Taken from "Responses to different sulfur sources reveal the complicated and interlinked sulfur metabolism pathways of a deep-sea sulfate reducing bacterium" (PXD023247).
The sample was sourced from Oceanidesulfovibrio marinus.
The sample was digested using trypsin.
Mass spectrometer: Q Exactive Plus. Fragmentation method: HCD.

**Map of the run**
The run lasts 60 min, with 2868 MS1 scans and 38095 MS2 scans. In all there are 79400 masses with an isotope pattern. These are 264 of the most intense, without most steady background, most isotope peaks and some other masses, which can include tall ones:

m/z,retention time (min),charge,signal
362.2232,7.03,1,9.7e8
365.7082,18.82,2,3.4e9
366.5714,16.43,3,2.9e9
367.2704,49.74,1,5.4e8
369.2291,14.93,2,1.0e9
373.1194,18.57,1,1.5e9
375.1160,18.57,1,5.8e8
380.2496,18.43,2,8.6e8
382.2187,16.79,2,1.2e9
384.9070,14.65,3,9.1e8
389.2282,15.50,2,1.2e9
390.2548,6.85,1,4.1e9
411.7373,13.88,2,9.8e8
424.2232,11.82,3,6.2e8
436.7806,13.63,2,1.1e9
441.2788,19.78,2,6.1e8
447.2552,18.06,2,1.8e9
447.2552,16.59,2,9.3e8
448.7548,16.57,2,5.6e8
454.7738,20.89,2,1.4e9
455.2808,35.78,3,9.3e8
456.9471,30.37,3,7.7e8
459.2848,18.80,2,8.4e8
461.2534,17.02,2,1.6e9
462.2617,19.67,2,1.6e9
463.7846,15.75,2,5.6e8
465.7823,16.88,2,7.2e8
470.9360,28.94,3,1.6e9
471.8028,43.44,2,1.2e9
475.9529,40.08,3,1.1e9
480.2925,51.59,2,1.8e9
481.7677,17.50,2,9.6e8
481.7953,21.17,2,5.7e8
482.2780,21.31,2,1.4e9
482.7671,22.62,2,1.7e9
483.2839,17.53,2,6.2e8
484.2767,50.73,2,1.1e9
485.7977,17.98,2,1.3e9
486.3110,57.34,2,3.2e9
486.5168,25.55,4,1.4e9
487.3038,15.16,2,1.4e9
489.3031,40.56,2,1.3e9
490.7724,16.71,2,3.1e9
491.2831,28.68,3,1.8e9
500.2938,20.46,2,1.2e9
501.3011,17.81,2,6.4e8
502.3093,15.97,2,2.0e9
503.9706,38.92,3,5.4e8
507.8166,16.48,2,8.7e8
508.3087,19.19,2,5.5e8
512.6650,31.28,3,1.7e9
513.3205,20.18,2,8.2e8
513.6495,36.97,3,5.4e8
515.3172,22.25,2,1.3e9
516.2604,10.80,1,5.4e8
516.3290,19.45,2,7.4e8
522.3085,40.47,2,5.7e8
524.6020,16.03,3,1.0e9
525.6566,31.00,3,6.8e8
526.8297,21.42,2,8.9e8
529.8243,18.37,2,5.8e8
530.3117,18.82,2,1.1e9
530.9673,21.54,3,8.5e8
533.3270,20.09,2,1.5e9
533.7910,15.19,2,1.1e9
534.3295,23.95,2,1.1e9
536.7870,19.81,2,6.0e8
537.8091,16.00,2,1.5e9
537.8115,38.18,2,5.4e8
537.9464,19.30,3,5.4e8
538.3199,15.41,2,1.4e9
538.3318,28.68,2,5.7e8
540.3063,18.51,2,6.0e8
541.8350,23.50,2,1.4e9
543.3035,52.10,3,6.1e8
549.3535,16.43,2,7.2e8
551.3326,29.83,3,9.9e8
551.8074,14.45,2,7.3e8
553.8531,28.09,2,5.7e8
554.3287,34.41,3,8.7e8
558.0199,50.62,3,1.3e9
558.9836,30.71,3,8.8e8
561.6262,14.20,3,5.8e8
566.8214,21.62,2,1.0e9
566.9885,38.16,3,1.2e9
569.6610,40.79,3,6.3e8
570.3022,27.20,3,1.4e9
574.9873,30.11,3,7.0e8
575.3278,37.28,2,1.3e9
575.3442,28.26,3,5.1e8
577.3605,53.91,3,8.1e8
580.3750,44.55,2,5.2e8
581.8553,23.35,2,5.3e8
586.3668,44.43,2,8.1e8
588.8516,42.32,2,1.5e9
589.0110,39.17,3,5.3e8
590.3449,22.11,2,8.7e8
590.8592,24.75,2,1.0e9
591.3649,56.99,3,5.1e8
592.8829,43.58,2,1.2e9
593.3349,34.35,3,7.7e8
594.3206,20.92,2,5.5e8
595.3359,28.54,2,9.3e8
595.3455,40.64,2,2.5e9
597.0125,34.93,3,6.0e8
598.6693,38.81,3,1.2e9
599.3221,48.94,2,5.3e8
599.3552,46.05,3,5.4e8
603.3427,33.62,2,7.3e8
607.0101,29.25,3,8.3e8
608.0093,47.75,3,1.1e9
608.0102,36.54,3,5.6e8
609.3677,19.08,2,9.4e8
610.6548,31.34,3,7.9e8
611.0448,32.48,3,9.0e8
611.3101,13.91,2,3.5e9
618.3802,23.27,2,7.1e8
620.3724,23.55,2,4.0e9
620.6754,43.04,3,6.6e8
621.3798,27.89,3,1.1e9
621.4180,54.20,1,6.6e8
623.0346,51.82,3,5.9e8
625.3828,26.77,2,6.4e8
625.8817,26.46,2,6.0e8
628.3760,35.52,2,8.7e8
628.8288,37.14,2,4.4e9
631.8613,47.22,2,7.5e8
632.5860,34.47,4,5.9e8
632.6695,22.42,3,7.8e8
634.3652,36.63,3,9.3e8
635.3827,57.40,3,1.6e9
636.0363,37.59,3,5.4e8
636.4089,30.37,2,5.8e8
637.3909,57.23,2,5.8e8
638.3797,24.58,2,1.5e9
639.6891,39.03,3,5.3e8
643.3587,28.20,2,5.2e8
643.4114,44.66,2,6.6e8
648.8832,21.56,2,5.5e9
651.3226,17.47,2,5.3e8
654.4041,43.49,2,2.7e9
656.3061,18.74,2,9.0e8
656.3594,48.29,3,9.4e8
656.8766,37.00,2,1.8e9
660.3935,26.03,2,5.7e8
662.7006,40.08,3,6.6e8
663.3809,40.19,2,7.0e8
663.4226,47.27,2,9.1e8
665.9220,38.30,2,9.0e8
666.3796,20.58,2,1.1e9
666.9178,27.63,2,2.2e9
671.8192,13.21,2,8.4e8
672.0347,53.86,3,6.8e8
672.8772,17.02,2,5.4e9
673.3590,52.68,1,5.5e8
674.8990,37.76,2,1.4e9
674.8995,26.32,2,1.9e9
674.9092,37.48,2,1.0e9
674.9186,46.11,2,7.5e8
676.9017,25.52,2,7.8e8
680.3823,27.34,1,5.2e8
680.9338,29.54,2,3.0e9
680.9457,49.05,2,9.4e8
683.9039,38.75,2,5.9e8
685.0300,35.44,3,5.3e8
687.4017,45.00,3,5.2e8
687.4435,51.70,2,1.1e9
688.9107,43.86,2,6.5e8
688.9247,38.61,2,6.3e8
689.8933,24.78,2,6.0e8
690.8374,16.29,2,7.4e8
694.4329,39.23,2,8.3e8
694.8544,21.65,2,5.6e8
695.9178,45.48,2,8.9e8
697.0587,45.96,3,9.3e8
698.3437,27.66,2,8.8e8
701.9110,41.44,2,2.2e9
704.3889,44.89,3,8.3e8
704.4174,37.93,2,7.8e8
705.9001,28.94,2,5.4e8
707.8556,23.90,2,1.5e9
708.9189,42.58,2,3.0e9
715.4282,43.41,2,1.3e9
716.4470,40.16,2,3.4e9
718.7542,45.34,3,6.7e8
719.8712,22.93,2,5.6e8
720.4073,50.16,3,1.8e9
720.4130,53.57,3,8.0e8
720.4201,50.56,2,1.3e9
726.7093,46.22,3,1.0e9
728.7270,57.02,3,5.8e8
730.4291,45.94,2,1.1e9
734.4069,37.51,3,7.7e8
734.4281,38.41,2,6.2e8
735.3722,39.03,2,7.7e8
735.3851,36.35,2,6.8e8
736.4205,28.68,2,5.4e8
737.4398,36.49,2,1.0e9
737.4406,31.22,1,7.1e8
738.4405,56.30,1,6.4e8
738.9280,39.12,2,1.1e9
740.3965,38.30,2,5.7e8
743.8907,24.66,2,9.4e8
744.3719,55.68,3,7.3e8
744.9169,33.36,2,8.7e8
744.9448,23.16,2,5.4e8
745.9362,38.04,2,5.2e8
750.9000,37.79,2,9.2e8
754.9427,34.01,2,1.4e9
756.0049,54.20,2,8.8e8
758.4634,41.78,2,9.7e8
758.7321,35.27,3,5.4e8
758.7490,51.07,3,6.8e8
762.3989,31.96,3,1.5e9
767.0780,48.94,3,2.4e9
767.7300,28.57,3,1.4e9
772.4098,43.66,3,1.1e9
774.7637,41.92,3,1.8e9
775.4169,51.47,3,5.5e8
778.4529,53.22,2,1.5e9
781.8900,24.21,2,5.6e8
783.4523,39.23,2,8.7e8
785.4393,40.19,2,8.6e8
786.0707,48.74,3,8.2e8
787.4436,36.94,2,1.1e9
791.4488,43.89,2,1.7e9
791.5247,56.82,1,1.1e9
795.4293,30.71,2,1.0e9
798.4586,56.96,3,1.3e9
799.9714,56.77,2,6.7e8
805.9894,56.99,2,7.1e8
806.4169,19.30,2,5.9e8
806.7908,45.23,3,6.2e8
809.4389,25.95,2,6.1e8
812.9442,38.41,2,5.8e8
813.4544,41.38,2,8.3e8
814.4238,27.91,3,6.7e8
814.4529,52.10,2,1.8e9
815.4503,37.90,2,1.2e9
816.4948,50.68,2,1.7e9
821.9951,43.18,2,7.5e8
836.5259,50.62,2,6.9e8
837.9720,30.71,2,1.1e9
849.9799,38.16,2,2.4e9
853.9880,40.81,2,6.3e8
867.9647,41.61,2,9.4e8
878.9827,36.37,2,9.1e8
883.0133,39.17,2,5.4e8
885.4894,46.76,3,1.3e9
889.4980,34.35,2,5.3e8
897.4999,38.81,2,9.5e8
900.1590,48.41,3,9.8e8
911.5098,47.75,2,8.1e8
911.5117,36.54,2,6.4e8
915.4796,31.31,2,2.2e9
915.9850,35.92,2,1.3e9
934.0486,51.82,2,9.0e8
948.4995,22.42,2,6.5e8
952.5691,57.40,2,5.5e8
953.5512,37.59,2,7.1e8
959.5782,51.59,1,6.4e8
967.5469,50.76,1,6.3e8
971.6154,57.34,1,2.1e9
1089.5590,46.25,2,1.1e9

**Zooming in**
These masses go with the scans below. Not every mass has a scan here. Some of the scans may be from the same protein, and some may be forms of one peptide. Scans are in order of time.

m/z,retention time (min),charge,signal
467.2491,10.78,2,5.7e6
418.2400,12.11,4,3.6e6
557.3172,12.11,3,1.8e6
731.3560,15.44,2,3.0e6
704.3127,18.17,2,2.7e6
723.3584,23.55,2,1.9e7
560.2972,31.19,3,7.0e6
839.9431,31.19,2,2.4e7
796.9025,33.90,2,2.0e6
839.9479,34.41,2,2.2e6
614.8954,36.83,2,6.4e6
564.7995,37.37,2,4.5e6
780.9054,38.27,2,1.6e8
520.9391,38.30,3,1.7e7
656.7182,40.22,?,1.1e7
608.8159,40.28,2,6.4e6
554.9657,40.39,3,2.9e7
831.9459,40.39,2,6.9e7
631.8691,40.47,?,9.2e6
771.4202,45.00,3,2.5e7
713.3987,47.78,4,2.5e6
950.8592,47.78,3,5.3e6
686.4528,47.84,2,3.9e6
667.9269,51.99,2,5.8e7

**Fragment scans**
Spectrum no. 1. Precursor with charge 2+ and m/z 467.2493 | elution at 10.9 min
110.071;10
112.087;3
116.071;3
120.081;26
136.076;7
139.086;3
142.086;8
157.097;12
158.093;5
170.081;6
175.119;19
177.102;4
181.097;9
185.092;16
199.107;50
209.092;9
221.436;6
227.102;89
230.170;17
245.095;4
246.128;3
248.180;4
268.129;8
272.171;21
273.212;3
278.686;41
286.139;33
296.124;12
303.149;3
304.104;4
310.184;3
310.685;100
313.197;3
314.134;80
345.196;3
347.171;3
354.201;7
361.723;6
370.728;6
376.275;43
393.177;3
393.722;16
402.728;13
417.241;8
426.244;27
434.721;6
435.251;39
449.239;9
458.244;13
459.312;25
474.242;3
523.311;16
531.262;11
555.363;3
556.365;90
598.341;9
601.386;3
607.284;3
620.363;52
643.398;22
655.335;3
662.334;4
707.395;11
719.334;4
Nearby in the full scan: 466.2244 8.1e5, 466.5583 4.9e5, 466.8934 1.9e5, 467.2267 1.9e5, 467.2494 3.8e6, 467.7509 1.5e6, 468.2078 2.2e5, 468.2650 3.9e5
Peak identities: nothing assigned
Sequences that fit: no confident match

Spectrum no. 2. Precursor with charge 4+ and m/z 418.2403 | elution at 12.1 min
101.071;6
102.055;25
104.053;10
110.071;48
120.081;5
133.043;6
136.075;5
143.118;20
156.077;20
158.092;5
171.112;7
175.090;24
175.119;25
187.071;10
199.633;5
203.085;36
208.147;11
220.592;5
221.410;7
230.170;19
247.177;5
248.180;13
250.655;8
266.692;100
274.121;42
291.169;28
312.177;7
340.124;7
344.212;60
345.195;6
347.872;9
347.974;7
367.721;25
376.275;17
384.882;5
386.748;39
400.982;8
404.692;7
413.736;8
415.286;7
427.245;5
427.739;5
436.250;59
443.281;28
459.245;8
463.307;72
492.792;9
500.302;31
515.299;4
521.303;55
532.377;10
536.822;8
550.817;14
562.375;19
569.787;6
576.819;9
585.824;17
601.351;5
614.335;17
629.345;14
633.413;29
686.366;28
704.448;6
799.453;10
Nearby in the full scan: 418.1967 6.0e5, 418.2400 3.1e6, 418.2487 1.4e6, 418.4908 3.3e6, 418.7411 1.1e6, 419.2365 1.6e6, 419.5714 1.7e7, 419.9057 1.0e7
Peak identities: y(1) (175.119) | y(2) (532.377) | y(2)++ (266.692) | y(4)++ (367.721) | y(5)++ (436.250) | y(5)+++ (291.169) | y(6)++ (492.792) | y(7)++ (521.303) | y(7)+++ (347.872) | y(8)++ (585.824) | y(9)++ (614.335) | b(1) (344.212) | b(2) (443.281) | b(3) (500.302) | b(4) (629.345) | b(5) (686.366) | b(6) (799.453) | b(9)++ (569.787) | y(1)-NH3 (158.092) | y(5)-H2O++ (427.245) | y(5)-NH3++ (427.739) | y(8)-H2O++ (576.819) | a(2) (415.286) | a(4) (601.351) | precursor-H2O++++ (413.736) | internal-GL-CO (143.118) | internal-GL (171.112) | internal-GE (187.071) | internal-HSD (340.124) | imm. E (102.055) | imm. H (110.071) | intact tag (230.170)
Sequences that fit:
1. (+229.16)-NVGEGLHSDK(+229.16)R, 0.99
Protein: Uncharacterized protein (E8L03_02120, A0ABX6NDX4)

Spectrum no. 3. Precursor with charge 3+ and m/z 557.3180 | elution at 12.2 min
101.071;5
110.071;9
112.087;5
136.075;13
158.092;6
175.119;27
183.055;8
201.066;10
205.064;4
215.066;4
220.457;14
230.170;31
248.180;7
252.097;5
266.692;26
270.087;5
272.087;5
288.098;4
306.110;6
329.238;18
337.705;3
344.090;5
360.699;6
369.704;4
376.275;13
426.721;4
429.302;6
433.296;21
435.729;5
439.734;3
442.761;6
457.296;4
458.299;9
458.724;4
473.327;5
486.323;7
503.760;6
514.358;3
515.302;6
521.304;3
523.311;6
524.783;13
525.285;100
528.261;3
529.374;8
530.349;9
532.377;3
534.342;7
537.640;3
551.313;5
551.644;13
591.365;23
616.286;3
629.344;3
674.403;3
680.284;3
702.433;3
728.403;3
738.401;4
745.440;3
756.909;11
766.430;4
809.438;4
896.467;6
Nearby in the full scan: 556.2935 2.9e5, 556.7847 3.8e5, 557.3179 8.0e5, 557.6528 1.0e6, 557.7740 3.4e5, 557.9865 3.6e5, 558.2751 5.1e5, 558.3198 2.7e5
Same neutral mass as scan 2, in a different charge state and at about the same time. The peaks in common include scan 2's b(4), y(1), y(2), y(2)++ and y(7)++.
Peak identities: y(1) (175.119) | y(2) (532.377) | y(2)++ (266.692) | y(7)++ (521.304) | b(4) (629.344) | y(1)-NH3 (158.092) | b(8)-NH3++ (503.760) | precursor-H2O+++ (551.313) | precursor-NH3+++ (551.644) | imm. H (110.071) | imm. R-NH3 (112.087) | intact tag (230.170)
Sequences that fit:
1. (+229.16)-NVGEGLHSDK(+229.16)R, 0.90
Protein: Uncharacterized protein (E8L03_02120, A0ABX6NDX4)

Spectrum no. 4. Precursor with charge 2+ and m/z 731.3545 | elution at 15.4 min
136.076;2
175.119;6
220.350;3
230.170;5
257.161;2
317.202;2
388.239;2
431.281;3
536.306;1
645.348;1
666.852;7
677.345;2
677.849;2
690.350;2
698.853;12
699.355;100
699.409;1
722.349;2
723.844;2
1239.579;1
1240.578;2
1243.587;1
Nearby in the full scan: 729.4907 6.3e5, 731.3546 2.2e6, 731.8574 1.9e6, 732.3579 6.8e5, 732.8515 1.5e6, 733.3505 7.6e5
Peak identities: y(1) (175.119) | b(1) (317.202) | b(2) (388.239) | y(2)-NH3 (257.161) | precursor-CH4SO++ (699.355) | precursor-H2O++ (722.349) | imm. Y (136.076) | intact tag (230.170)
Sequences that fit:
1. (+229.16)-SAC(+57.02)SM(+15.99)AATYVR, 0.90
Protein: Phosphate acyltransferase (plsX, A0A6P1ZE44)

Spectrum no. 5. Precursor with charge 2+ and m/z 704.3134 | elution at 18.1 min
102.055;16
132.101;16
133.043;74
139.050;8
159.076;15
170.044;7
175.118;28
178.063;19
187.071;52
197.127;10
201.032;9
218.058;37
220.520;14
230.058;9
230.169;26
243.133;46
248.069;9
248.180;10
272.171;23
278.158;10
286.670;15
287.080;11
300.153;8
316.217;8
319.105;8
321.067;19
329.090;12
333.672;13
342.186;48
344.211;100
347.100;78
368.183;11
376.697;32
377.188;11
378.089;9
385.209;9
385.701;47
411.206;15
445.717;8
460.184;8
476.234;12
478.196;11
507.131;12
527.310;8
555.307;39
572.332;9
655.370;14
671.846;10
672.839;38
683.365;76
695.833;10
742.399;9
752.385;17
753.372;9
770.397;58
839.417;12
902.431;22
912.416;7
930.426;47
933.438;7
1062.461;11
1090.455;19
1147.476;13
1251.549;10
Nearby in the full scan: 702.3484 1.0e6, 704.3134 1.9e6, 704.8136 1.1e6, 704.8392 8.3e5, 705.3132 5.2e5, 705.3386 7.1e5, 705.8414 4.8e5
Peak identities: y(1) (132.101) | y(4) (478.196) | b(1) (344.211) | b(3) (555.307) | b(4) (683.365) | b(5) (770.397) | b(6) (930.426) | b(7) (1090.455) | b(8) (1147.476) | y(2)-H2O (243.133) | y(3)-H2O (300.153) | y(4)-H2O (460.184) | b(5)-H2O (752.385) | b(5)-NH3 (753.372) | b(6)-H2O (912.416) | a(1) (316.217) | a(3) (527.310) | a(4) (655.370) | a(5) (742.399) | a(6) (902.431) | a(7) (1062.461) | internal-C(+57.02)GE-H2O (329.090) | internal-C(+57.02)GE (347.100) | internal-C(+57.02)C(+57.02)G (378.089) | internal-C(+57.02)C(+57.02)GE (507.131) | imm. E (102.055) | imm. C(cam) (133.043) | intact tag (230.169)
Sequences that fit:
1. (+229.16)-NPNQSC(+57.02)C(+57.02)GEL, 0.99
Protein: N-(5'-phosphoribosyl)anthranilate isomerase (trpF, A0A6P1ZNW3)

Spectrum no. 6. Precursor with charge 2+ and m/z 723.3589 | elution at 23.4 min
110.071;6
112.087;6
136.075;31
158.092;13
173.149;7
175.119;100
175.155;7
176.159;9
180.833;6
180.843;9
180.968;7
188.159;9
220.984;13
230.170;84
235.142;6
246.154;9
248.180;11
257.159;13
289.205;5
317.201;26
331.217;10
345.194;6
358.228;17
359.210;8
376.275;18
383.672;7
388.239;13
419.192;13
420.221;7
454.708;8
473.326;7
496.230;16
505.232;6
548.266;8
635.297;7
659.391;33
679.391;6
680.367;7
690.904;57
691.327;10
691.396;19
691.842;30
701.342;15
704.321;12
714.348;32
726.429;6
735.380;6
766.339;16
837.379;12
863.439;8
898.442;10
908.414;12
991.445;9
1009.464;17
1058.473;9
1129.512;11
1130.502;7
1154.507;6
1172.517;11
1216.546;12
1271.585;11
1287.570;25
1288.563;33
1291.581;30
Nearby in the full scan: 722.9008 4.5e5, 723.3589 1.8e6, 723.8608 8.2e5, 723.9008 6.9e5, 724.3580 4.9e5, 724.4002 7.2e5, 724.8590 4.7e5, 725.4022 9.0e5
Relative to scan 4, this peptide measures about 15.99 Da lighter. Shared peaks include that scan's b(1), b(2) and y(1).
Peak identities: y(1) (175.119) | y(6) (680.367) | y(8) (898.442) | y(9) (1058.473) | y(10) (1129.512) | b(1) (317.201) | b(2) (388.239) | b(3) (548.266) | b(4) (635.297) | b(5) (766.339) | b(6) (837.379) | b(7) (908.414) | b(8) (1009.464) | b(9) (1172.517) | b(10) (1271.585) | y(1)-NH3 (158.092) | y(2)-NH3 (257.159) | y(3)-NH3 (420.221) | b(8)-H2O (991.445) | b(9)-H2O (1154.507) | a(1) (289.205) | precursor-H2O++ (714.348) | imm. R-NH3 (112.087) | imm. Y (136.075) | intact tag (230.170)
Sequences that fit:
1. (+229.16)-SAC(+57.02)SMAATYVR, 0.99
Protein: Phosphate acyltransferase (plsX, A0A6P1ZE44)

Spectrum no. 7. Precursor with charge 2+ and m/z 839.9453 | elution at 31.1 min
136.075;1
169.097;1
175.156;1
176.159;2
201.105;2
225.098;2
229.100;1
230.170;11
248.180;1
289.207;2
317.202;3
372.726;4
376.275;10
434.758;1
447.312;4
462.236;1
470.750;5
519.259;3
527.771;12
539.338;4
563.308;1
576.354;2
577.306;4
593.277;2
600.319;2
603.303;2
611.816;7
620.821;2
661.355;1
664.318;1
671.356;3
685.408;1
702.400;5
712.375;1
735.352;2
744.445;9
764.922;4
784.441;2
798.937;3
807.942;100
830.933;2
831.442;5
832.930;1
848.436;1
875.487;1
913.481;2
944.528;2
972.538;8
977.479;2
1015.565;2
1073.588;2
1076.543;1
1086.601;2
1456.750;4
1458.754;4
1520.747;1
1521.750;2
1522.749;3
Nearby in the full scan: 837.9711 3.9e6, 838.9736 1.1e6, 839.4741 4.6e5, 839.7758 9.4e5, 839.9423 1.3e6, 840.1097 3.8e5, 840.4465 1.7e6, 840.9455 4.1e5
Peak identities: y(1) (376.275) | y(2) (539.338) | y(3) (702.400) | y(4) (831.442) | y(5) (944.528) | y(6) (1015.565) | y(7) (1086.601) | b(1) (317.202) | b(3) (593.277) | b(4) (664.318) | b(5) (735.352) | b(6) (848.436) | b(7) (977.479) | b(4)-CH4SO (600.319) | b(5)-CH4SO (671.356) | b(6)-CH4SO (784.441) | b(7)-CH4SO (913.481) | b(8)-CH4SO (1076.543) | a(1) (289.207) | precursor-CH4SO++ (807.942) | precursor-H2O++ (830.933) | imm. Y (136.075) | intact tag (230.170)
Sequences that fit:
1. (+229.16)-SM(+15.99)EAALEYYK(+229.16), 0.99
Protein: NAD(P)-dependent oxidoreductase (DQK91_14375, A0A6P1ZEQ8)

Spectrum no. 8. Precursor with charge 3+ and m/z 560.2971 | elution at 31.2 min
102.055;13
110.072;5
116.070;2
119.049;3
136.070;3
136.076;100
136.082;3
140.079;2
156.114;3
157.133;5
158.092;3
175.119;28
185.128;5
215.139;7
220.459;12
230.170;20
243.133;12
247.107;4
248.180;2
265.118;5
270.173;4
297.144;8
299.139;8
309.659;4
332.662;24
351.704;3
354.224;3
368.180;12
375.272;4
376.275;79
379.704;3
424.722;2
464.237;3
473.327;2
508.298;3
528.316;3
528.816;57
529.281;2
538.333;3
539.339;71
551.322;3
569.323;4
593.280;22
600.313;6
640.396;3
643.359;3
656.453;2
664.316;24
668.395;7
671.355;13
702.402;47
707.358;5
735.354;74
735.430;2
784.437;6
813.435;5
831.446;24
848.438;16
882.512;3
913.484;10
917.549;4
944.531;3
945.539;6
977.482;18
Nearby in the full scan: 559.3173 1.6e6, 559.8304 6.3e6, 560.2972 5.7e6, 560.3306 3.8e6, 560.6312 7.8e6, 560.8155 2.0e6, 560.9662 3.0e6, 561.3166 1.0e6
Same neutral mass as scan 7, in a different charge state and at about the same time. Shared peaks include scan 7's b(5), b(6), b(7), y(1), y(2), y(3), y(4) and y(5).
Peak identities: y(1) (376.275) | y(2) (539.339) | y(2)++ (270.173) | y(3) (702.402) | y(3)++ (351.704) | y(4) (831.446) | y(5) (944.531) | b(2) (464.237) | b(3) (593.280) | b(4) (664.316) | b(5) (735.354) | b(6) (848.438) | b(7) (977.482) | y(4)-H2O (813.435) | b(3)-CH4SO (529.281) | b(5)-CH4SO (671.355) | b(6)-CH4SO (784.437) | b(7)-CH4SO (913.484) | a(5) (707.358) | internal-AL-CO (157.133) | internal-AL (185.128) | internal-LE-CO (215.139) | internal-LE (243.133) | imm. E (102.055) | imm. Y (136.076) | intact tag (230.170)
Sequences that fit:
1. (+229.16)-SM(+15.99)EAALEYYK(+229.16), 0.99
Protein: NAD(P)-dependent oxidoreductase (DQK91_14375, A0A6P1ZEQ8)

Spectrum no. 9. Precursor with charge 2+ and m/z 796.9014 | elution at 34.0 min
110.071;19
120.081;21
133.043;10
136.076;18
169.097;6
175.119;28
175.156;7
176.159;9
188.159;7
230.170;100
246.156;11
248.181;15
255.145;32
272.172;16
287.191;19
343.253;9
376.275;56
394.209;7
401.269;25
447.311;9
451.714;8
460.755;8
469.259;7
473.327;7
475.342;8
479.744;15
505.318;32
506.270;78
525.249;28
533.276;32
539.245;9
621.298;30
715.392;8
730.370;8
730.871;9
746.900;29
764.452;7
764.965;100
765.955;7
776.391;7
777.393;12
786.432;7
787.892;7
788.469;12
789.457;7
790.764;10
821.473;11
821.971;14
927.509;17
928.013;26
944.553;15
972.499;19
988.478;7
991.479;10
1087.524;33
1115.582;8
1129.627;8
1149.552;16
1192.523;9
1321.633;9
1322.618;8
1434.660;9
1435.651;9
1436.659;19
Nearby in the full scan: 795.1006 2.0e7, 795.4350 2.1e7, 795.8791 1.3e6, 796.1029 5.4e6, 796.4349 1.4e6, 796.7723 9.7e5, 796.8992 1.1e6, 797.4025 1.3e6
Peak identities: y(1) (175.119) | y(2) (272.172) | y(4) (506.270) | y(5) (621.298) | y(9) (991.479) | b(1) (287.191) | b(4) (715.392) | b(5) (786.432) | b(7) (972.499) | b(8) (1087.524) | b(10) (1321.633) | y(2)-NH3 (255.145) | y(10)-NH3 (1192.523) | precursor-H2O++ (787.892) | imm. Y (136.076) | intact tag (230.170)
Sequences that fit:
1. (+229.16)-GPW(+31.99)LAADDYAPR, 0.90
Protein: NAD(P)-dependent oxidoreductase (DQK91_14375, A0A6P1ZEQ8)

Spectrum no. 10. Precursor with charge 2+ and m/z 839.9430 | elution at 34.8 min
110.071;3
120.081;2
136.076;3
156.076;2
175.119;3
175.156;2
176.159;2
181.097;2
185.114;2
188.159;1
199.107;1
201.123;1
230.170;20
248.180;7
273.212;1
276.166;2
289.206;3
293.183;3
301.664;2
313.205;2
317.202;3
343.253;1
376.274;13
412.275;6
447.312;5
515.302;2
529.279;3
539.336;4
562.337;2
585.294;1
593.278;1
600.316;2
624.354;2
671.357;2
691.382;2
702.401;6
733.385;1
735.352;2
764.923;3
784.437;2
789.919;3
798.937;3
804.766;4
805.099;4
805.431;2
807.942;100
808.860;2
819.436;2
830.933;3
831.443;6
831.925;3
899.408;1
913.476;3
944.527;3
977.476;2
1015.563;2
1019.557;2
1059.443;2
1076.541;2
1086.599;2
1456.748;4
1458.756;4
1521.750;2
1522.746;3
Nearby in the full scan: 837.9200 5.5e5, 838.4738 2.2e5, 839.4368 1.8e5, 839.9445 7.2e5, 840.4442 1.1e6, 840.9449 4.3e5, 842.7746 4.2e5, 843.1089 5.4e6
Same neutral mass as scan 8, in a different charge state, but 4 min later. Recurring here: that scan's b(3), b(5), b(7), y(1), y(2), y(3), y(4) and y(5).
Peak identities: y(1) (376.274) | y(2) (539.336) | y(3) (702.401) | y(4) (831.443) | y(5) (944.527) | y(6) (1015.563) | y(7) (1086.599) | b(1) (317.202) | b(3) (593.278) | b(5) (735.352) | b(7) (977.476) | b(3)-CH4SO (529.279) | b(4)-CH4SO (600.316) | b(5)-CH4SO (671.357) | b(6)-CH4SO (784.437) | b(7)-CH4SO (913.476) | b(8)-CH4SO (1076.541) | a(1) (289.206) | precursor-CH4SO++ (807.942) | precursor-H2O++ (830.933) | imm. Y (136.076) | intact tag (230.170)
Sequences that fit:
1. (+229.16)-SM(+15.99)EAALEYYK(+229.16), 0.99
Protein: NAD(P)-dependent oxidoreductase (DQK91_14375, A0A6P1ZEQ8)

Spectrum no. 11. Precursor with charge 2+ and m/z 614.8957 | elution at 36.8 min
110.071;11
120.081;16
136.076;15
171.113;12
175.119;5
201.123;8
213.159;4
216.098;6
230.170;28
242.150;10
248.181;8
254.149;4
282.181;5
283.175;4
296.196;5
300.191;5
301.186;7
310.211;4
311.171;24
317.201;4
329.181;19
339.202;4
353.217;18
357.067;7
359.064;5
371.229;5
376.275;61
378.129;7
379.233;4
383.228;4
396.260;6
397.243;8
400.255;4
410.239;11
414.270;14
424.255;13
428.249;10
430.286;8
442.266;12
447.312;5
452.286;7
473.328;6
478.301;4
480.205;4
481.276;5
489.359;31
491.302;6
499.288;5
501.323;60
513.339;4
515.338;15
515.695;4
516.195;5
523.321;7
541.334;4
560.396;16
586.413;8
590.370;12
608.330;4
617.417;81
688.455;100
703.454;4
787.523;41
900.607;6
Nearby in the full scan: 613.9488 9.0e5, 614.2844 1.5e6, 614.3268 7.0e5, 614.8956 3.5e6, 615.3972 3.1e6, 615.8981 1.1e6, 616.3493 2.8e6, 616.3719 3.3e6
Peak identities: y(1) (376.275) | y(2) (489.359) | y(3) (560.396) | y(4) (617.417) | y(5) (688.455) | y(6) (787.523) | y(7) (900.607) | b(2) (171.113) | b(3) (242.150) | b(4) (329.181) | b(5) (442.266) | b(6) (541.334) | b(4)-H2O (311.171) | b(5)-H2O (424.255) | b(6)-H2O (523.321) | a(4) (301.186) | a(5) (414.270) | a(6) (513.339) | internal-SL (201.123) | internal-LV (213.159) | internal-GAS (216.098) | internal-SLV-H2O (282.181) | internal-SLV (300.191) | internal-ASLV (371.229) | intact tag (230.170)
Sequences that fit:
1. LGASLVAGALK(+229.16), 0.99
Protein: Phosphate acyltransferase (plsX, A0A6P1ZE44)

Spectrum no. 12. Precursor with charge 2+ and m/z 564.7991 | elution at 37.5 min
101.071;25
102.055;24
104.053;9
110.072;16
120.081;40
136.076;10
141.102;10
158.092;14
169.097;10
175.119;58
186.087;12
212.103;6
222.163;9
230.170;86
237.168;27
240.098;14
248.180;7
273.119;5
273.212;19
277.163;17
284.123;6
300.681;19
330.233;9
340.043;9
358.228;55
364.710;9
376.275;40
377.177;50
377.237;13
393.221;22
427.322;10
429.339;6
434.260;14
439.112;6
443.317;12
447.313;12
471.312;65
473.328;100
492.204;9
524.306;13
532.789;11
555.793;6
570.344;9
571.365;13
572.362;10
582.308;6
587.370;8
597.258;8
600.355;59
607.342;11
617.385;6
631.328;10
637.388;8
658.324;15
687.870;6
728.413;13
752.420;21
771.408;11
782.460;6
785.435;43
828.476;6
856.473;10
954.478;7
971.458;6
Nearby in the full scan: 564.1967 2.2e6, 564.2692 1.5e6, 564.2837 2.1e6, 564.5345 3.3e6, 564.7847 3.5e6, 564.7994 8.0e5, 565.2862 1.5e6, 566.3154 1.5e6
Peak identities: y(1) (175.119) | y(3) (377.177) | y(4) (492.204) | b(1) (377.237) | b(2) (524.306) | b(3) (637.388) | b(4) (752.420) | b(6) (954.478) | y(1)-NH3 (158.092) | y(2)-NH3 (273.119) | precursor-H2O++ (555.793) | imm. F (120.081) | intact tag (230.170)
Sequences that fit:
1. (+229.16)-FFIN(+0.98)SDR, 0.98
Protein: Uncharacterized protein (E8L03_02120, A0ABX6NDX4)

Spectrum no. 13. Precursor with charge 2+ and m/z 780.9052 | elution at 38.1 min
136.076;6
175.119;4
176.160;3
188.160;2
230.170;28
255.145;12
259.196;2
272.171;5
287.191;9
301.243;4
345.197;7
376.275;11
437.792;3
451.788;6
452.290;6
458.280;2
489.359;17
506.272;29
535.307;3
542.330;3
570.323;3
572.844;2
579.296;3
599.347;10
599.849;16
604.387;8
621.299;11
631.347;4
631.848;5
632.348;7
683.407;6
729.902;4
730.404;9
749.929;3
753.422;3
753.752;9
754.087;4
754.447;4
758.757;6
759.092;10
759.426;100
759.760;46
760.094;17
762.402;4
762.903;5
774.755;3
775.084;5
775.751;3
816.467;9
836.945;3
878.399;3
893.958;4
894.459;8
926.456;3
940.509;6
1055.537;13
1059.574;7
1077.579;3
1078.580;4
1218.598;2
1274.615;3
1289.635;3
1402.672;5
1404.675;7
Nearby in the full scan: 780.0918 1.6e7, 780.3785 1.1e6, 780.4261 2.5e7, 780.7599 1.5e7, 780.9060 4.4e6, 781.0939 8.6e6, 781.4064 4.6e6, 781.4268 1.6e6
Compared with scan 9, the neutral mass is about 31.99 Da lighter. The peaks in common include scan 9's b(1), y(1), y(2), y(4) and y(5). Shifted by that mass: scan 9's b(4) to 683.407, b(5) to 754.447, b(7) to 940.509, b(8) to 1055.537, b(10) to 1289.635.
Peak identities: y(1) (175.119) | y(2) (272.171) | y(4) (506.272) | y(5) (621.299) | y(8) (878.399) | y(11) (1274.615) | b(1) (287.191) | b(3) (570.323) | b(4) (683.407) | b(5) (754.447) | b(7) (940.509) | b(8) (1055.537) | b(9) (1218.598) | b(10) (1289.635) | y(2)-NH3 (255.145) | a(1) (259.196) | a(3) (542.330) | imm. Y (136.076) | intact tag (230.170)
Sequences that fit:
1. (+229.16)-GPWLAADDYAPR, 0.99
Protein: NAD(P)-dependent oxidoreductase (DQK91_14375, A0A6P1ZEQ8)

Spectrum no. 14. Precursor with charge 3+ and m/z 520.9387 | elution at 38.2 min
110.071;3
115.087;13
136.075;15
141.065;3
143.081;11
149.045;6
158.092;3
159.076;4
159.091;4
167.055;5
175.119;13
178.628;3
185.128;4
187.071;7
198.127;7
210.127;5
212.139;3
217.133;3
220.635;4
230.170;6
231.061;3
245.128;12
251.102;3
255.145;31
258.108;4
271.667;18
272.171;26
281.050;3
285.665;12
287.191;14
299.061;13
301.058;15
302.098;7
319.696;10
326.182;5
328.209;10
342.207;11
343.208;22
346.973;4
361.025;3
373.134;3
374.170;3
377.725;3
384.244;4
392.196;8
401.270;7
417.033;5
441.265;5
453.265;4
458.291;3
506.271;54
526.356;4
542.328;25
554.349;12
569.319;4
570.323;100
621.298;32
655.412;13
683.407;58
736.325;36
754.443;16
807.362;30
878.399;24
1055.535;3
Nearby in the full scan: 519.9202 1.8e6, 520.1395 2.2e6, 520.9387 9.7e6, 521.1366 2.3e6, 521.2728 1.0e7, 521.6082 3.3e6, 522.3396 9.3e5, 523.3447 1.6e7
Same neutral mass as scan 13, at another charge and at about the same time. Recurring here: that scan's b(4), b(5), b(8), y(1), y(2), y(4), y(5) and y(8).
Peak identities: y(1) (175.119) | y(2) (272.171) | y(3) (343.208) | y(4) (506.271) | y(5) (621.298) | y(6) (736.325) | y(7) (807.362) | y(8) (878.399) | b(1) (287.191) | b(2) (384.244) | b(3) (570.323) | b(4) (683.407) | b(5) (754.443) | b(8) (1055.535) | y(1)-NH3 (158.092) | y(2)-NH3 (255.145) | y(3)-NH3 (326.182) | y(4)-NH3++ (245.128) | a(3) (542.328) | a(4) (655.412) | internal-AA-CO (115.087) | internal-AA (143.081) | internal-AD-CO (159.076) | internal-LA (185.128) | internal-AD (187.071) | internal-DD (231.061) | internal-AAD (258.108) | internal-ADD (302.098) | internal-AADD (373.134) | imm. Y (136.075) | imm. W (159.091) | intact tag (230.170)
Sequences that fit:
1. (+229.16)-GPWLAADDYAPR, 0.99
Protein: NAD(P)-dependent oxidoreductase (DQK91_14375, A0A6P1ZEQ8)

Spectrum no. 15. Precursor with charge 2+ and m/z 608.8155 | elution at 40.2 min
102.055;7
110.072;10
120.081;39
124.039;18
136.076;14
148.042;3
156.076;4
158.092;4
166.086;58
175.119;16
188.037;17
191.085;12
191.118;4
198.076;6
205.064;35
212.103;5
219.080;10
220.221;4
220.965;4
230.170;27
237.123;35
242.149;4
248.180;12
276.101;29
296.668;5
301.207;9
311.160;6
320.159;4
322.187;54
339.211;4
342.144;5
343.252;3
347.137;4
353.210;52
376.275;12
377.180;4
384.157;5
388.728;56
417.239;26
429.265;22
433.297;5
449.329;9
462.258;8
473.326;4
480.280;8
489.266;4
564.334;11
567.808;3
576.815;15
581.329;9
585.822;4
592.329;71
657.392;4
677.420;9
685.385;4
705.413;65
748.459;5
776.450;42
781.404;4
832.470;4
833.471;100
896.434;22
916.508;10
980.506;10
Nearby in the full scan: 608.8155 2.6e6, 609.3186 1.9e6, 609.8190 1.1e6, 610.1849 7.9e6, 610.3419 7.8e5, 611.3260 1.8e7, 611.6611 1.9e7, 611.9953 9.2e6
Peak identities: nothing assigned
Sequences that fit: unknown

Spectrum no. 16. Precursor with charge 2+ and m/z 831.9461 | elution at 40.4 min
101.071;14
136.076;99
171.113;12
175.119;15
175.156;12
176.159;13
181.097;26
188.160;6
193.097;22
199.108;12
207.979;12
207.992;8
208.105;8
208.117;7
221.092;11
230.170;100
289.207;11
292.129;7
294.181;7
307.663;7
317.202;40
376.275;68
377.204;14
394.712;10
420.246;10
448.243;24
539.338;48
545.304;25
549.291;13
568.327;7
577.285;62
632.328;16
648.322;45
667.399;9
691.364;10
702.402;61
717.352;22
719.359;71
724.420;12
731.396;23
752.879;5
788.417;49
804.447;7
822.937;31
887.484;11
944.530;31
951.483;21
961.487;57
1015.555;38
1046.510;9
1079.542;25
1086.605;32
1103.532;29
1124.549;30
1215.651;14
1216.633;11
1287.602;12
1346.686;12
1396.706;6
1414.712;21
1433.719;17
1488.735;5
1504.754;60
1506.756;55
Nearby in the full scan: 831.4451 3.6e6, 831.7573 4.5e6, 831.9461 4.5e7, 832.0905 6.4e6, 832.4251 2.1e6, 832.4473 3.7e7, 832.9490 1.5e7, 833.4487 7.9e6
Compared with scan 8, the neutral mass is about 15.99 Da lighter. Recurring here: that scan's y(1), y(2), y(3) and y(5). Shifted by that mass: that scan's b(2) to 448.243, b(3) to 577.285, b(4) to 648.322, b(5) to 719.359, b(7) to 961.487.
Peak identities: y(1) (376.275) | y(2) (539.338) | y(3) (702.402) | y(5) (944.530) | y(7) (1086.605) | y(8) (1215.651) | y(9) (1346.686) | b(1) (317.202) | b(2) (448.243) | b(3) (577.285) | b(4) (648.322) | b(5) (719.359) | b(7) (961.487) | b(8) (1124.549) | b(9) (1287.602) | a(1) (289.207) | a(2) (420.246) | a(3) (549.291) | a(5) (691.364) | precursor-H2O++ (822.937) | imm. Y (136.076) | intact tag (230.170)
Sequences that fit:
1. (+229.16)-SMEAALEYYK(+229.16), 0.99
Protein: NAD(P)-dependent oxidoreductase (DQK91_14375, A0A6P1ZEQ8)
Probably mixed in: (+229.16)-M(+15.99)PSAVGYQPTLGTDLGDLQER, charge 3, m/z 831.76; its peaks: y(1) (175.119) | y(4) (545.304) | b(4) (632.328) | y(6) (717.352) | b(5) (731.396) | b(6) (788.417) | b(7) (951.483) | y(9) (1046.510) | b(8) (1079.542) | y(10) (1103.532) | y(13) (1414.712)

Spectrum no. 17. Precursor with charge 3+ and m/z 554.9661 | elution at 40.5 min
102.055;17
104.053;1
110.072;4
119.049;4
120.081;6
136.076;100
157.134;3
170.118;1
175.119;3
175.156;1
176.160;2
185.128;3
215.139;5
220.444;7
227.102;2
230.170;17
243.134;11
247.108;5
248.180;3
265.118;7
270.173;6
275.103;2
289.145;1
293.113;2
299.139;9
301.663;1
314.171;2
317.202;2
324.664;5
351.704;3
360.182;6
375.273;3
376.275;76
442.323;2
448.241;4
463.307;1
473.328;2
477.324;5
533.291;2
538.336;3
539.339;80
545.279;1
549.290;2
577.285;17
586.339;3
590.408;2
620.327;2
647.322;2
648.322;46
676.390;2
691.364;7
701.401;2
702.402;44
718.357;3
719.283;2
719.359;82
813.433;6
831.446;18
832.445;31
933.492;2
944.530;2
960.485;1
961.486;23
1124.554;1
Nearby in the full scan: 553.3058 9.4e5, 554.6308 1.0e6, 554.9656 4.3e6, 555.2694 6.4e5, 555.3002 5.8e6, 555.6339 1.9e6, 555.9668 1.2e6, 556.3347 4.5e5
Same neutral mass as scan 16, at another charge and at about the same time. The peaks in common include scan 16's b(4), b(5), b(7), b(8), y(1), y(2), y(3) and y(5).
Peak identities: y(1) (376.275) | y(2) (539.339) | y(2)++ (270.173) | y(3) (702.402) | y(3)++ (351.704) | y(4) (831.446) | y(5) (944.530) | b(1) (317.202) | b(2) (448.241) | b(3) (577.285) | b(4) (648.322) | b(5) (719.359) | b(6) (832.445) | b(7) (961.486) | b(8) (1124.554) | y(4)-H2O (813.433) | a(4) (620.327) | a(5) (691.364) | a(7) (933.492) | precursor-NH3+++ (549.290) | internal-AL-CO (157.134) | internal-AL (185.128) | internal-LE-CO (215.139) | internal-LE (243.134) | internal-EY-CO (265.118) | internal-EY-H2O (275.103) | internal-EY (293.113) | internal-ALE (314.171) | imm. E (102.055) | imm. M (104.053) | imm. Y (136.076) | intact tag (230.170)
Sequences that fit:
1. (+229.16)-SMEAALEYYK(+229.16), 0.99
Protein: NAD(P)-dependent oxidoreductase (DQK91_14375, A0A6P1ZEQ8)

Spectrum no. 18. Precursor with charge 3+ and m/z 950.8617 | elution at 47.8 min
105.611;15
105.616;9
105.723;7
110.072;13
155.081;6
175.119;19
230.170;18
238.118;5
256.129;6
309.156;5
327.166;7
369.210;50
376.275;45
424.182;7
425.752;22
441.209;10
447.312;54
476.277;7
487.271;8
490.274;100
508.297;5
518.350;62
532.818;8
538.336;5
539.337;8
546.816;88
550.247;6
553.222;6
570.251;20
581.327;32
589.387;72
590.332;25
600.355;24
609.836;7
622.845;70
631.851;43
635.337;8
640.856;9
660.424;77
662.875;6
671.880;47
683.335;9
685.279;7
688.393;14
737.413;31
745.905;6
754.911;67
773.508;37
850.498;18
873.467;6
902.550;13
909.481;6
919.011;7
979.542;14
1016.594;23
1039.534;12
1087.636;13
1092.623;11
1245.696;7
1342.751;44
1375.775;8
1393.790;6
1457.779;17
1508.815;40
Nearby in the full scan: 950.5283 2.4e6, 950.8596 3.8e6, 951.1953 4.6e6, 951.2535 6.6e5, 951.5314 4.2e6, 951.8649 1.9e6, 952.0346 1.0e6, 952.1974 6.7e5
Peak identities: y(1) (376.275) | y(2) (447.312) | y(3) (518.350) | y(4) (589.387) | y(5) (660.424) | y(6) (773.508) | y(7) (902.550) | y(8) (1016.594) | y(9) (1087.636) | y(11) (1245.696) | y(12) (1342.751) | y(12)++ (671.880) | y(13) (1457.779) | b(3) (487.271) | b(4) (600.355) | b(5) (737.413) | b(5)++ (369.210) | b(6) (850.498) | b(6)++ (425.752) | b(7) (979.542) | b(7)++ (490.274) | b(8) (1092.623) | b(8)++ (546.816) | b(9)++ (590.332) | b(10)++ (640.856) | b(11) (1393.790) | b(12) (1508.815) | b(12)++ (754.911) | b(18)++ (1039.534) | y(12)-H2O++ (662.875) | b(9)-H2O++ (581.327) | b(10)-H2O++ (631.851) | b(11)-H2O (1375.775) | b(11)-H2O++ (688.393) | b(12)-H2O++ (745.905) | b(15)-H2O++ (873.467) | internal-PG (155.081) | internal-PGT-H2O (238.118) | internal-PGT (256.129) | internal-PGTA (327.166) | internal-PGTAN (441.209) | internal-PGTANE (570.251) | imm. H (110.072) | intact tag (230.170)
Sequences that fit:
1. (+229.16)-EGALHIELSTIDPGTANELAAAAK(+229.16), 0.99
Protein: NAD(P)-dependent oxidoreductase (DQK91_14375, A0A6P1ZEQ8)

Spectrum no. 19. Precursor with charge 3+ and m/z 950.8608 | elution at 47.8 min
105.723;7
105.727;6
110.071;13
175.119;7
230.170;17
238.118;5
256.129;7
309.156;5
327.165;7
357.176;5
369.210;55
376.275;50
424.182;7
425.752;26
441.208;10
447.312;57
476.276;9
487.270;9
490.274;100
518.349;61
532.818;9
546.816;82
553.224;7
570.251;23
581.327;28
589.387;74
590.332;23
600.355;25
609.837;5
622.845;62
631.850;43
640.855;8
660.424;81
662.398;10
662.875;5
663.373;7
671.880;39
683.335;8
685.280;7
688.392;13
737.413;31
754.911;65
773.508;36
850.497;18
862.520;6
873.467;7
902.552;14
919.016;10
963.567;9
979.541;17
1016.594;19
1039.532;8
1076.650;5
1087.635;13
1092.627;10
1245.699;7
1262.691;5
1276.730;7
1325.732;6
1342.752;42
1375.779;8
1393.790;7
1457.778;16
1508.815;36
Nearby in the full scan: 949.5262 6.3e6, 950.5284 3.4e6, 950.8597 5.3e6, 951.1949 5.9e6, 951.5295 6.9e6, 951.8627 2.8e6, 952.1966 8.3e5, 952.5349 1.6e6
Same precursor as scan 18 and at about the same time. The peaks in common include that scan's y(6), y(7), y(8), y(9), y(11), y(12), y(12)++ and y(13).
Peak identities: y(1) (376.275) | y(2) (447.312) | y(3) (518.349) | y(4) (589.387) | y(5) (660.424) | y(6) (773.508) | y(7) (902.552) | y(8) (1016.594) | y(9) (1087.635) | y(11) (1245.699) | y(12) (1342.752) | y(12)++ (671.880) | y(13) (1457.778) | b(3) (487.270) | b(4) (600.355) | b(5) (737.413) | b(5)++ (369.210) | b(6) (850.497) | b(6)++ (425.752) | b(7) (979.541) | b(7)++ (490.274) | b(8) (1092.627) | b(8)++ (546.816) | b(9)++ (590.332) | b(10)++ (640.855) | b(11) (1393.790) | b(12) (1508.815) | b(12)++ (754.911) | b(18)++ (1039.532) | y(12)-NH3 (1325.732) | y(12)-H2O++ (662.875) | b(9)-H2O++ (581.327) | b(10)-H2O (1262.691) | b(10)-H2O++ (631.850) | b(11)-H2O (1375.779) | b(11)-H2O++ (688.392) | b(15)-H2O++ (873.467) | internal-PGT-H2O (238.118) | internal-PGT (256.129) | internal-PGTA (327.165) | internal-NEL (357.176) | internal-PGTAN (441.208) | internal-PGTANE (570.251) | imm. H (110.071) | intact tag (230.170) | y(12)-H2O++ 13C (663.373)
Sequences that fit:
1. (+229.16)-EGALHIELSTIDPGTANELAAAAK(+229.16), 0.99
Protein: NAD(P)-dependent oxidoreductase (DQK91_14375, A0A6P1ZEQ8)

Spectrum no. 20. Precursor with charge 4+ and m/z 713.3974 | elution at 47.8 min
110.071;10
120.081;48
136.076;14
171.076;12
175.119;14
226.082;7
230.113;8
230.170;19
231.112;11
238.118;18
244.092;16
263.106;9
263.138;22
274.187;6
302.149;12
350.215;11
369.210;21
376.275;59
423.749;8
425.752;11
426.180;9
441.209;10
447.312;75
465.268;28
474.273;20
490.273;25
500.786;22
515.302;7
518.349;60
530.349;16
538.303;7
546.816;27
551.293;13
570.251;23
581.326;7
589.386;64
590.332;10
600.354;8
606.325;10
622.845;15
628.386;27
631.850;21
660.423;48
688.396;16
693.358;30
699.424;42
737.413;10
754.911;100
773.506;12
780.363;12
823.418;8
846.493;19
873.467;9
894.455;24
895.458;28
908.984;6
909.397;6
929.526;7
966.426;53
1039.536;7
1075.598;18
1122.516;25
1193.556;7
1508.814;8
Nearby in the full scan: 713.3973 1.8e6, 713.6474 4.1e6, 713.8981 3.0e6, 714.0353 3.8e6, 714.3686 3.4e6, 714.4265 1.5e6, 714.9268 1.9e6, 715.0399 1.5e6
Same neutral mass as scan 19, in a different charge state and at about the same time. The peaks in common include that scan's b(12)++, b(18)++, y(1), y(2), y(3), y(4), y(5) and y(6).
Peak identities: y(1) (376.275) | y(2) (447.312) | y(3) (518.349) | y(4) (589.386) | y(5) (660.423) | y(6) (773.506) | b(4) (600.354) | b(5) (737.413) | b(5)++ (369.210) | b(6)++ (425.752) | b(7)++ (490.273) | b(8)++ (546.816) | b(9)++ (590.332) | b(12) (1508.814) | b(12)++ (754.911) | b(18)++ (1039.536) | b(9)-H2O++ (581.326) | b(10)-H2O++ (631.850) | b(11)-H2O++ (688.396) | b(15)-H2O++ (873.467) | b(16)-H2O++ (908.984) | internal-NE-H2O (226.082) | internal-GTA (230.113) | internal-NE (244.092) | internal-PGTAN (441.209) | internal-PGTANE (570.251) | imm. H (110.071) | intact tag (230.170)
Sequences that fit:
1. (+229.16)-EGALHIELSTIDPGTANELAAAAK(+229.16), 0.99
Protein: NAD(P)-dependent oxidoreductase (DQK91_14375, A0A6P1ZEQ8)

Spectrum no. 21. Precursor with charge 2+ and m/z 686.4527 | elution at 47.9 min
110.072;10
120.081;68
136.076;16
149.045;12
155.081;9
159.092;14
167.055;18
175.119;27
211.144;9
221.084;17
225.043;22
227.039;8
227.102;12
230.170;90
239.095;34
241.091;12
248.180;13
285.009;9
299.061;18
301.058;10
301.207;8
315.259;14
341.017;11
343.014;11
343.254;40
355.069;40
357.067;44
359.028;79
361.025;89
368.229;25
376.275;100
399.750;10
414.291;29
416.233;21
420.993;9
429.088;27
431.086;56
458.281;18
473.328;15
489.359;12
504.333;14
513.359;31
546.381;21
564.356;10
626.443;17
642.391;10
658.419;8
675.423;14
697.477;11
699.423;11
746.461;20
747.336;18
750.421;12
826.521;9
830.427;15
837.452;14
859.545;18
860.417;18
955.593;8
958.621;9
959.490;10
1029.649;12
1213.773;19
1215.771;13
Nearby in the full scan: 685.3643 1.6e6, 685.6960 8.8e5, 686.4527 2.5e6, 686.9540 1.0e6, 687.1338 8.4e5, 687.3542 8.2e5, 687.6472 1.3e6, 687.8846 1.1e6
Peak identities: y(1) (376.275) | y(2) (489.359) | y(3) (546.381) | y(4) (675.423) | y(5) (746.461) | y(6) (859.545) | y(7) (958.621) | y(8) (1029.649) | b(1) (343.254) | b(2) (414.291) | b(3) (513.359) | b(4) (626.443) | b(5) (697.477) | b(6) (826.521) | a(1) (315.259) | intact tag (230.170)
Sequences that fit:
1. (+229.16)-LAVLAEGIK(+229.16), 0.99
Protein: NAD(P)-dependent oxidoreductase (DQK91_14375, A0A6P1ZEQ8)

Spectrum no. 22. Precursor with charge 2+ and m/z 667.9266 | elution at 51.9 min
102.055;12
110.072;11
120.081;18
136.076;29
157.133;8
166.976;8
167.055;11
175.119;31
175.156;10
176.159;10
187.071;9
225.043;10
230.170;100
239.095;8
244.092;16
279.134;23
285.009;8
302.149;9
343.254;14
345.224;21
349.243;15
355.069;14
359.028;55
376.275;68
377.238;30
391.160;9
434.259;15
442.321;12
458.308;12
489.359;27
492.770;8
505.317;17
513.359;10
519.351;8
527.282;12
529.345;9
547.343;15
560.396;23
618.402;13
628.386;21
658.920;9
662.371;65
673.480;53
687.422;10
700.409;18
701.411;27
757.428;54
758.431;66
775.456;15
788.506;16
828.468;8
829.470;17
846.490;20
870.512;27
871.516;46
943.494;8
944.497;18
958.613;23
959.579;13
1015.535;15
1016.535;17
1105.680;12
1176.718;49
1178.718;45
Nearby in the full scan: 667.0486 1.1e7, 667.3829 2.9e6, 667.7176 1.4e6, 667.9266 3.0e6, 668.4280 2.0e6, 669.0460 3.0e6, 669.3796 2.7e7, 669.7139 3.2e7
Peak identities: y(1) (376.275) | y(2) (489.359) | y(3) (560.396) | y(4) (673.480) | y(5) (788.506) | y(7) (958.613) | b(1) (377.238) | b(2) (434.259) | b(3) (547.343) | b(4) (662.371) | b(5) (775.456) | b(6) (846.490) | b(7) (959.579) | a(1) (349.243) | a(3) (519.351) | precursor-H2O++ (658.920) | imm. F (120.081) | intact tag (230.170)
Sequences that fit:
1. (+229.16)-FGLDLALK(+229.16), 0.99
Protein: NAD(P)-dependent oxidoreductase (DQK91_14375, A0A6P1ZEQ8)
Probably mixed in: (+229.16)-LVADELLADQGNALGIR, charge 3, m/z 666.38; its peaks: y(1) (175.119) | y(3) (345.224) | b(2) (442.321) | y(4) (458.308) | b(3) (513.359) | y(5) (529.345) | b(4) (628.386) | y(7) (700.409) | b(5) (757.428) | y(8) (828.468) | b(6) (870.512) | y(9) (943.494)

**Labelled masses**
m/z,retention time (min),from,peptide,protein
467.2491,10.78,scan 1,not assigned,-
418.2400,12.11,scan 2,(+229.16)-NVGEGLHSDK(+229.16)R,Uncharacterized protein (A0ABX6NDX4)
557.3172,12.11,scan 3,(+229.16)-NVGEGLHSDK(+229.16)R,Uncharacterized protein (A0ABX6NDX4)
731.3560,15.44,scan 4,(+229.16)-SAC(+57.02)SM(+15.99)AATYVR,plsX
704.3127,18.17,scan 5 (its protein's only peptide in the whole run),(+229.16)-NPNQSC(+57.02)C(+57.02)GEL,trpF (rests on one peptide)
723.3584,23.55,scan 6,(+229.16)-SAC(+57.02)SMAATYVR,plsX
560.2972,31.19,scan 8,(+229.16)-SM(+15.99)EAALEYYK(+229.16),NAD(P)-dependent oxidoreductase (A0A6P1ZEQ8)
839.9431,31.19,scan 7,(+229.16)-SM(+15.99)EAALEYYK(+229.16),NAD(P)-dependent oxidoreductase (A0A6P1ZEQ8)
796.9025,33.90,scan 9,(+229.16)-GPW(+31.99)LAADDYAPR,NAD(P)-dependent oxidoreductase (A0A6P1ZEQ8)
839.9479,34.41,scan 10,(+229.16)-SM(+15.99)EAALEYYK(+229.16),NAD(P)-dependent oxidoreductase (A0A6P1ZEQ8)
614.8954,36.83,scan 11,LGASLVAGALK(+229.16),plsX
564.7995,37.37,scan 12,(+229.16)-FFIN(+0.98)SDR,Uncharacterized protein (A0ABX6NDX4)
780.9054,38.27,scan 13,(+229.16)-GPWLAADDYAPR,NAD(P)-dependent oxidoreductase (A0A6P1ZEQ8)
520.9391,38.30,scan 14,(+229.16)-GPWLAADDYAPR,NAD(P)-dependent oxidoreductase (A0A6P1ZEQ8)
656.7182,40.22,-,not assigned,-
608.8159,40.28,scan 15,not assigned,-
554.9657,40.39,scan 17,(+229.16)-SMEAALEYYK(+229.16),NAD(P)-dependent oxidoreductase (A0A6P1ZEQ8)
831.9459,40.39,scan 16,(+229.16)-SMEAALEYYK(+229.16),NAD(P)-dependent oxidoreductase (A0A6P1ZEQ8)
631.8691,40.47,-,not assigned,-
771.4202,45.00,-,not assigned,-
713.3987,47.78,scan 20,(+229.16)-EGALHIELSTIDPGTANELAAAAK(+229.16),NAD(P)-dependent oxidoreductase (A0A6P1ZEQ8)
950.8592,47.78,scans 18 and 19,(+229.16)-EGALHIELSTIDPGTANELAAAAK(+229.16),NAD(P)-dependent oxidoreductase (A0A6P1ZEQ8)
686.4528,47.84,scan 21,(+229.16)-LAVLAEGIK(+229.16),NAD(P)-dependent oxidoreductase (A0A6P1ZEQ8)
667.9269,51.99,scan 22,(+229.16)-FGLDLALK(+229.16),NAD(P)-dependent oxidoreductase (A0A6P1ZEQ8)

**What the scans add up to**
- Scans 2, 3 and 12: 2 peptides of Uncharacterized protein (E8L03_02120, A0ABX6NDX4). These scans cover residues 45-51 and 69-79 of its 139 residues.
- Scans 4, 6 and 11: 2 peptides of Phosphate acyltransferase (plsX, A0A6P1ZE44). These scans cover residues 280-290 and 327-337 of its 364 residues.
- Scans 7, 8, 9, 10, 13, 14, 16, 17, 18, 19, 20, 21 and 22: 5 peptides of NAD(P)-dependent oxidoreductase (DQK91_14375, A0A6P1ZEQ8). These scans cover residues 87-110, 181-189, 219-238 and 256-265 of its 286 residues.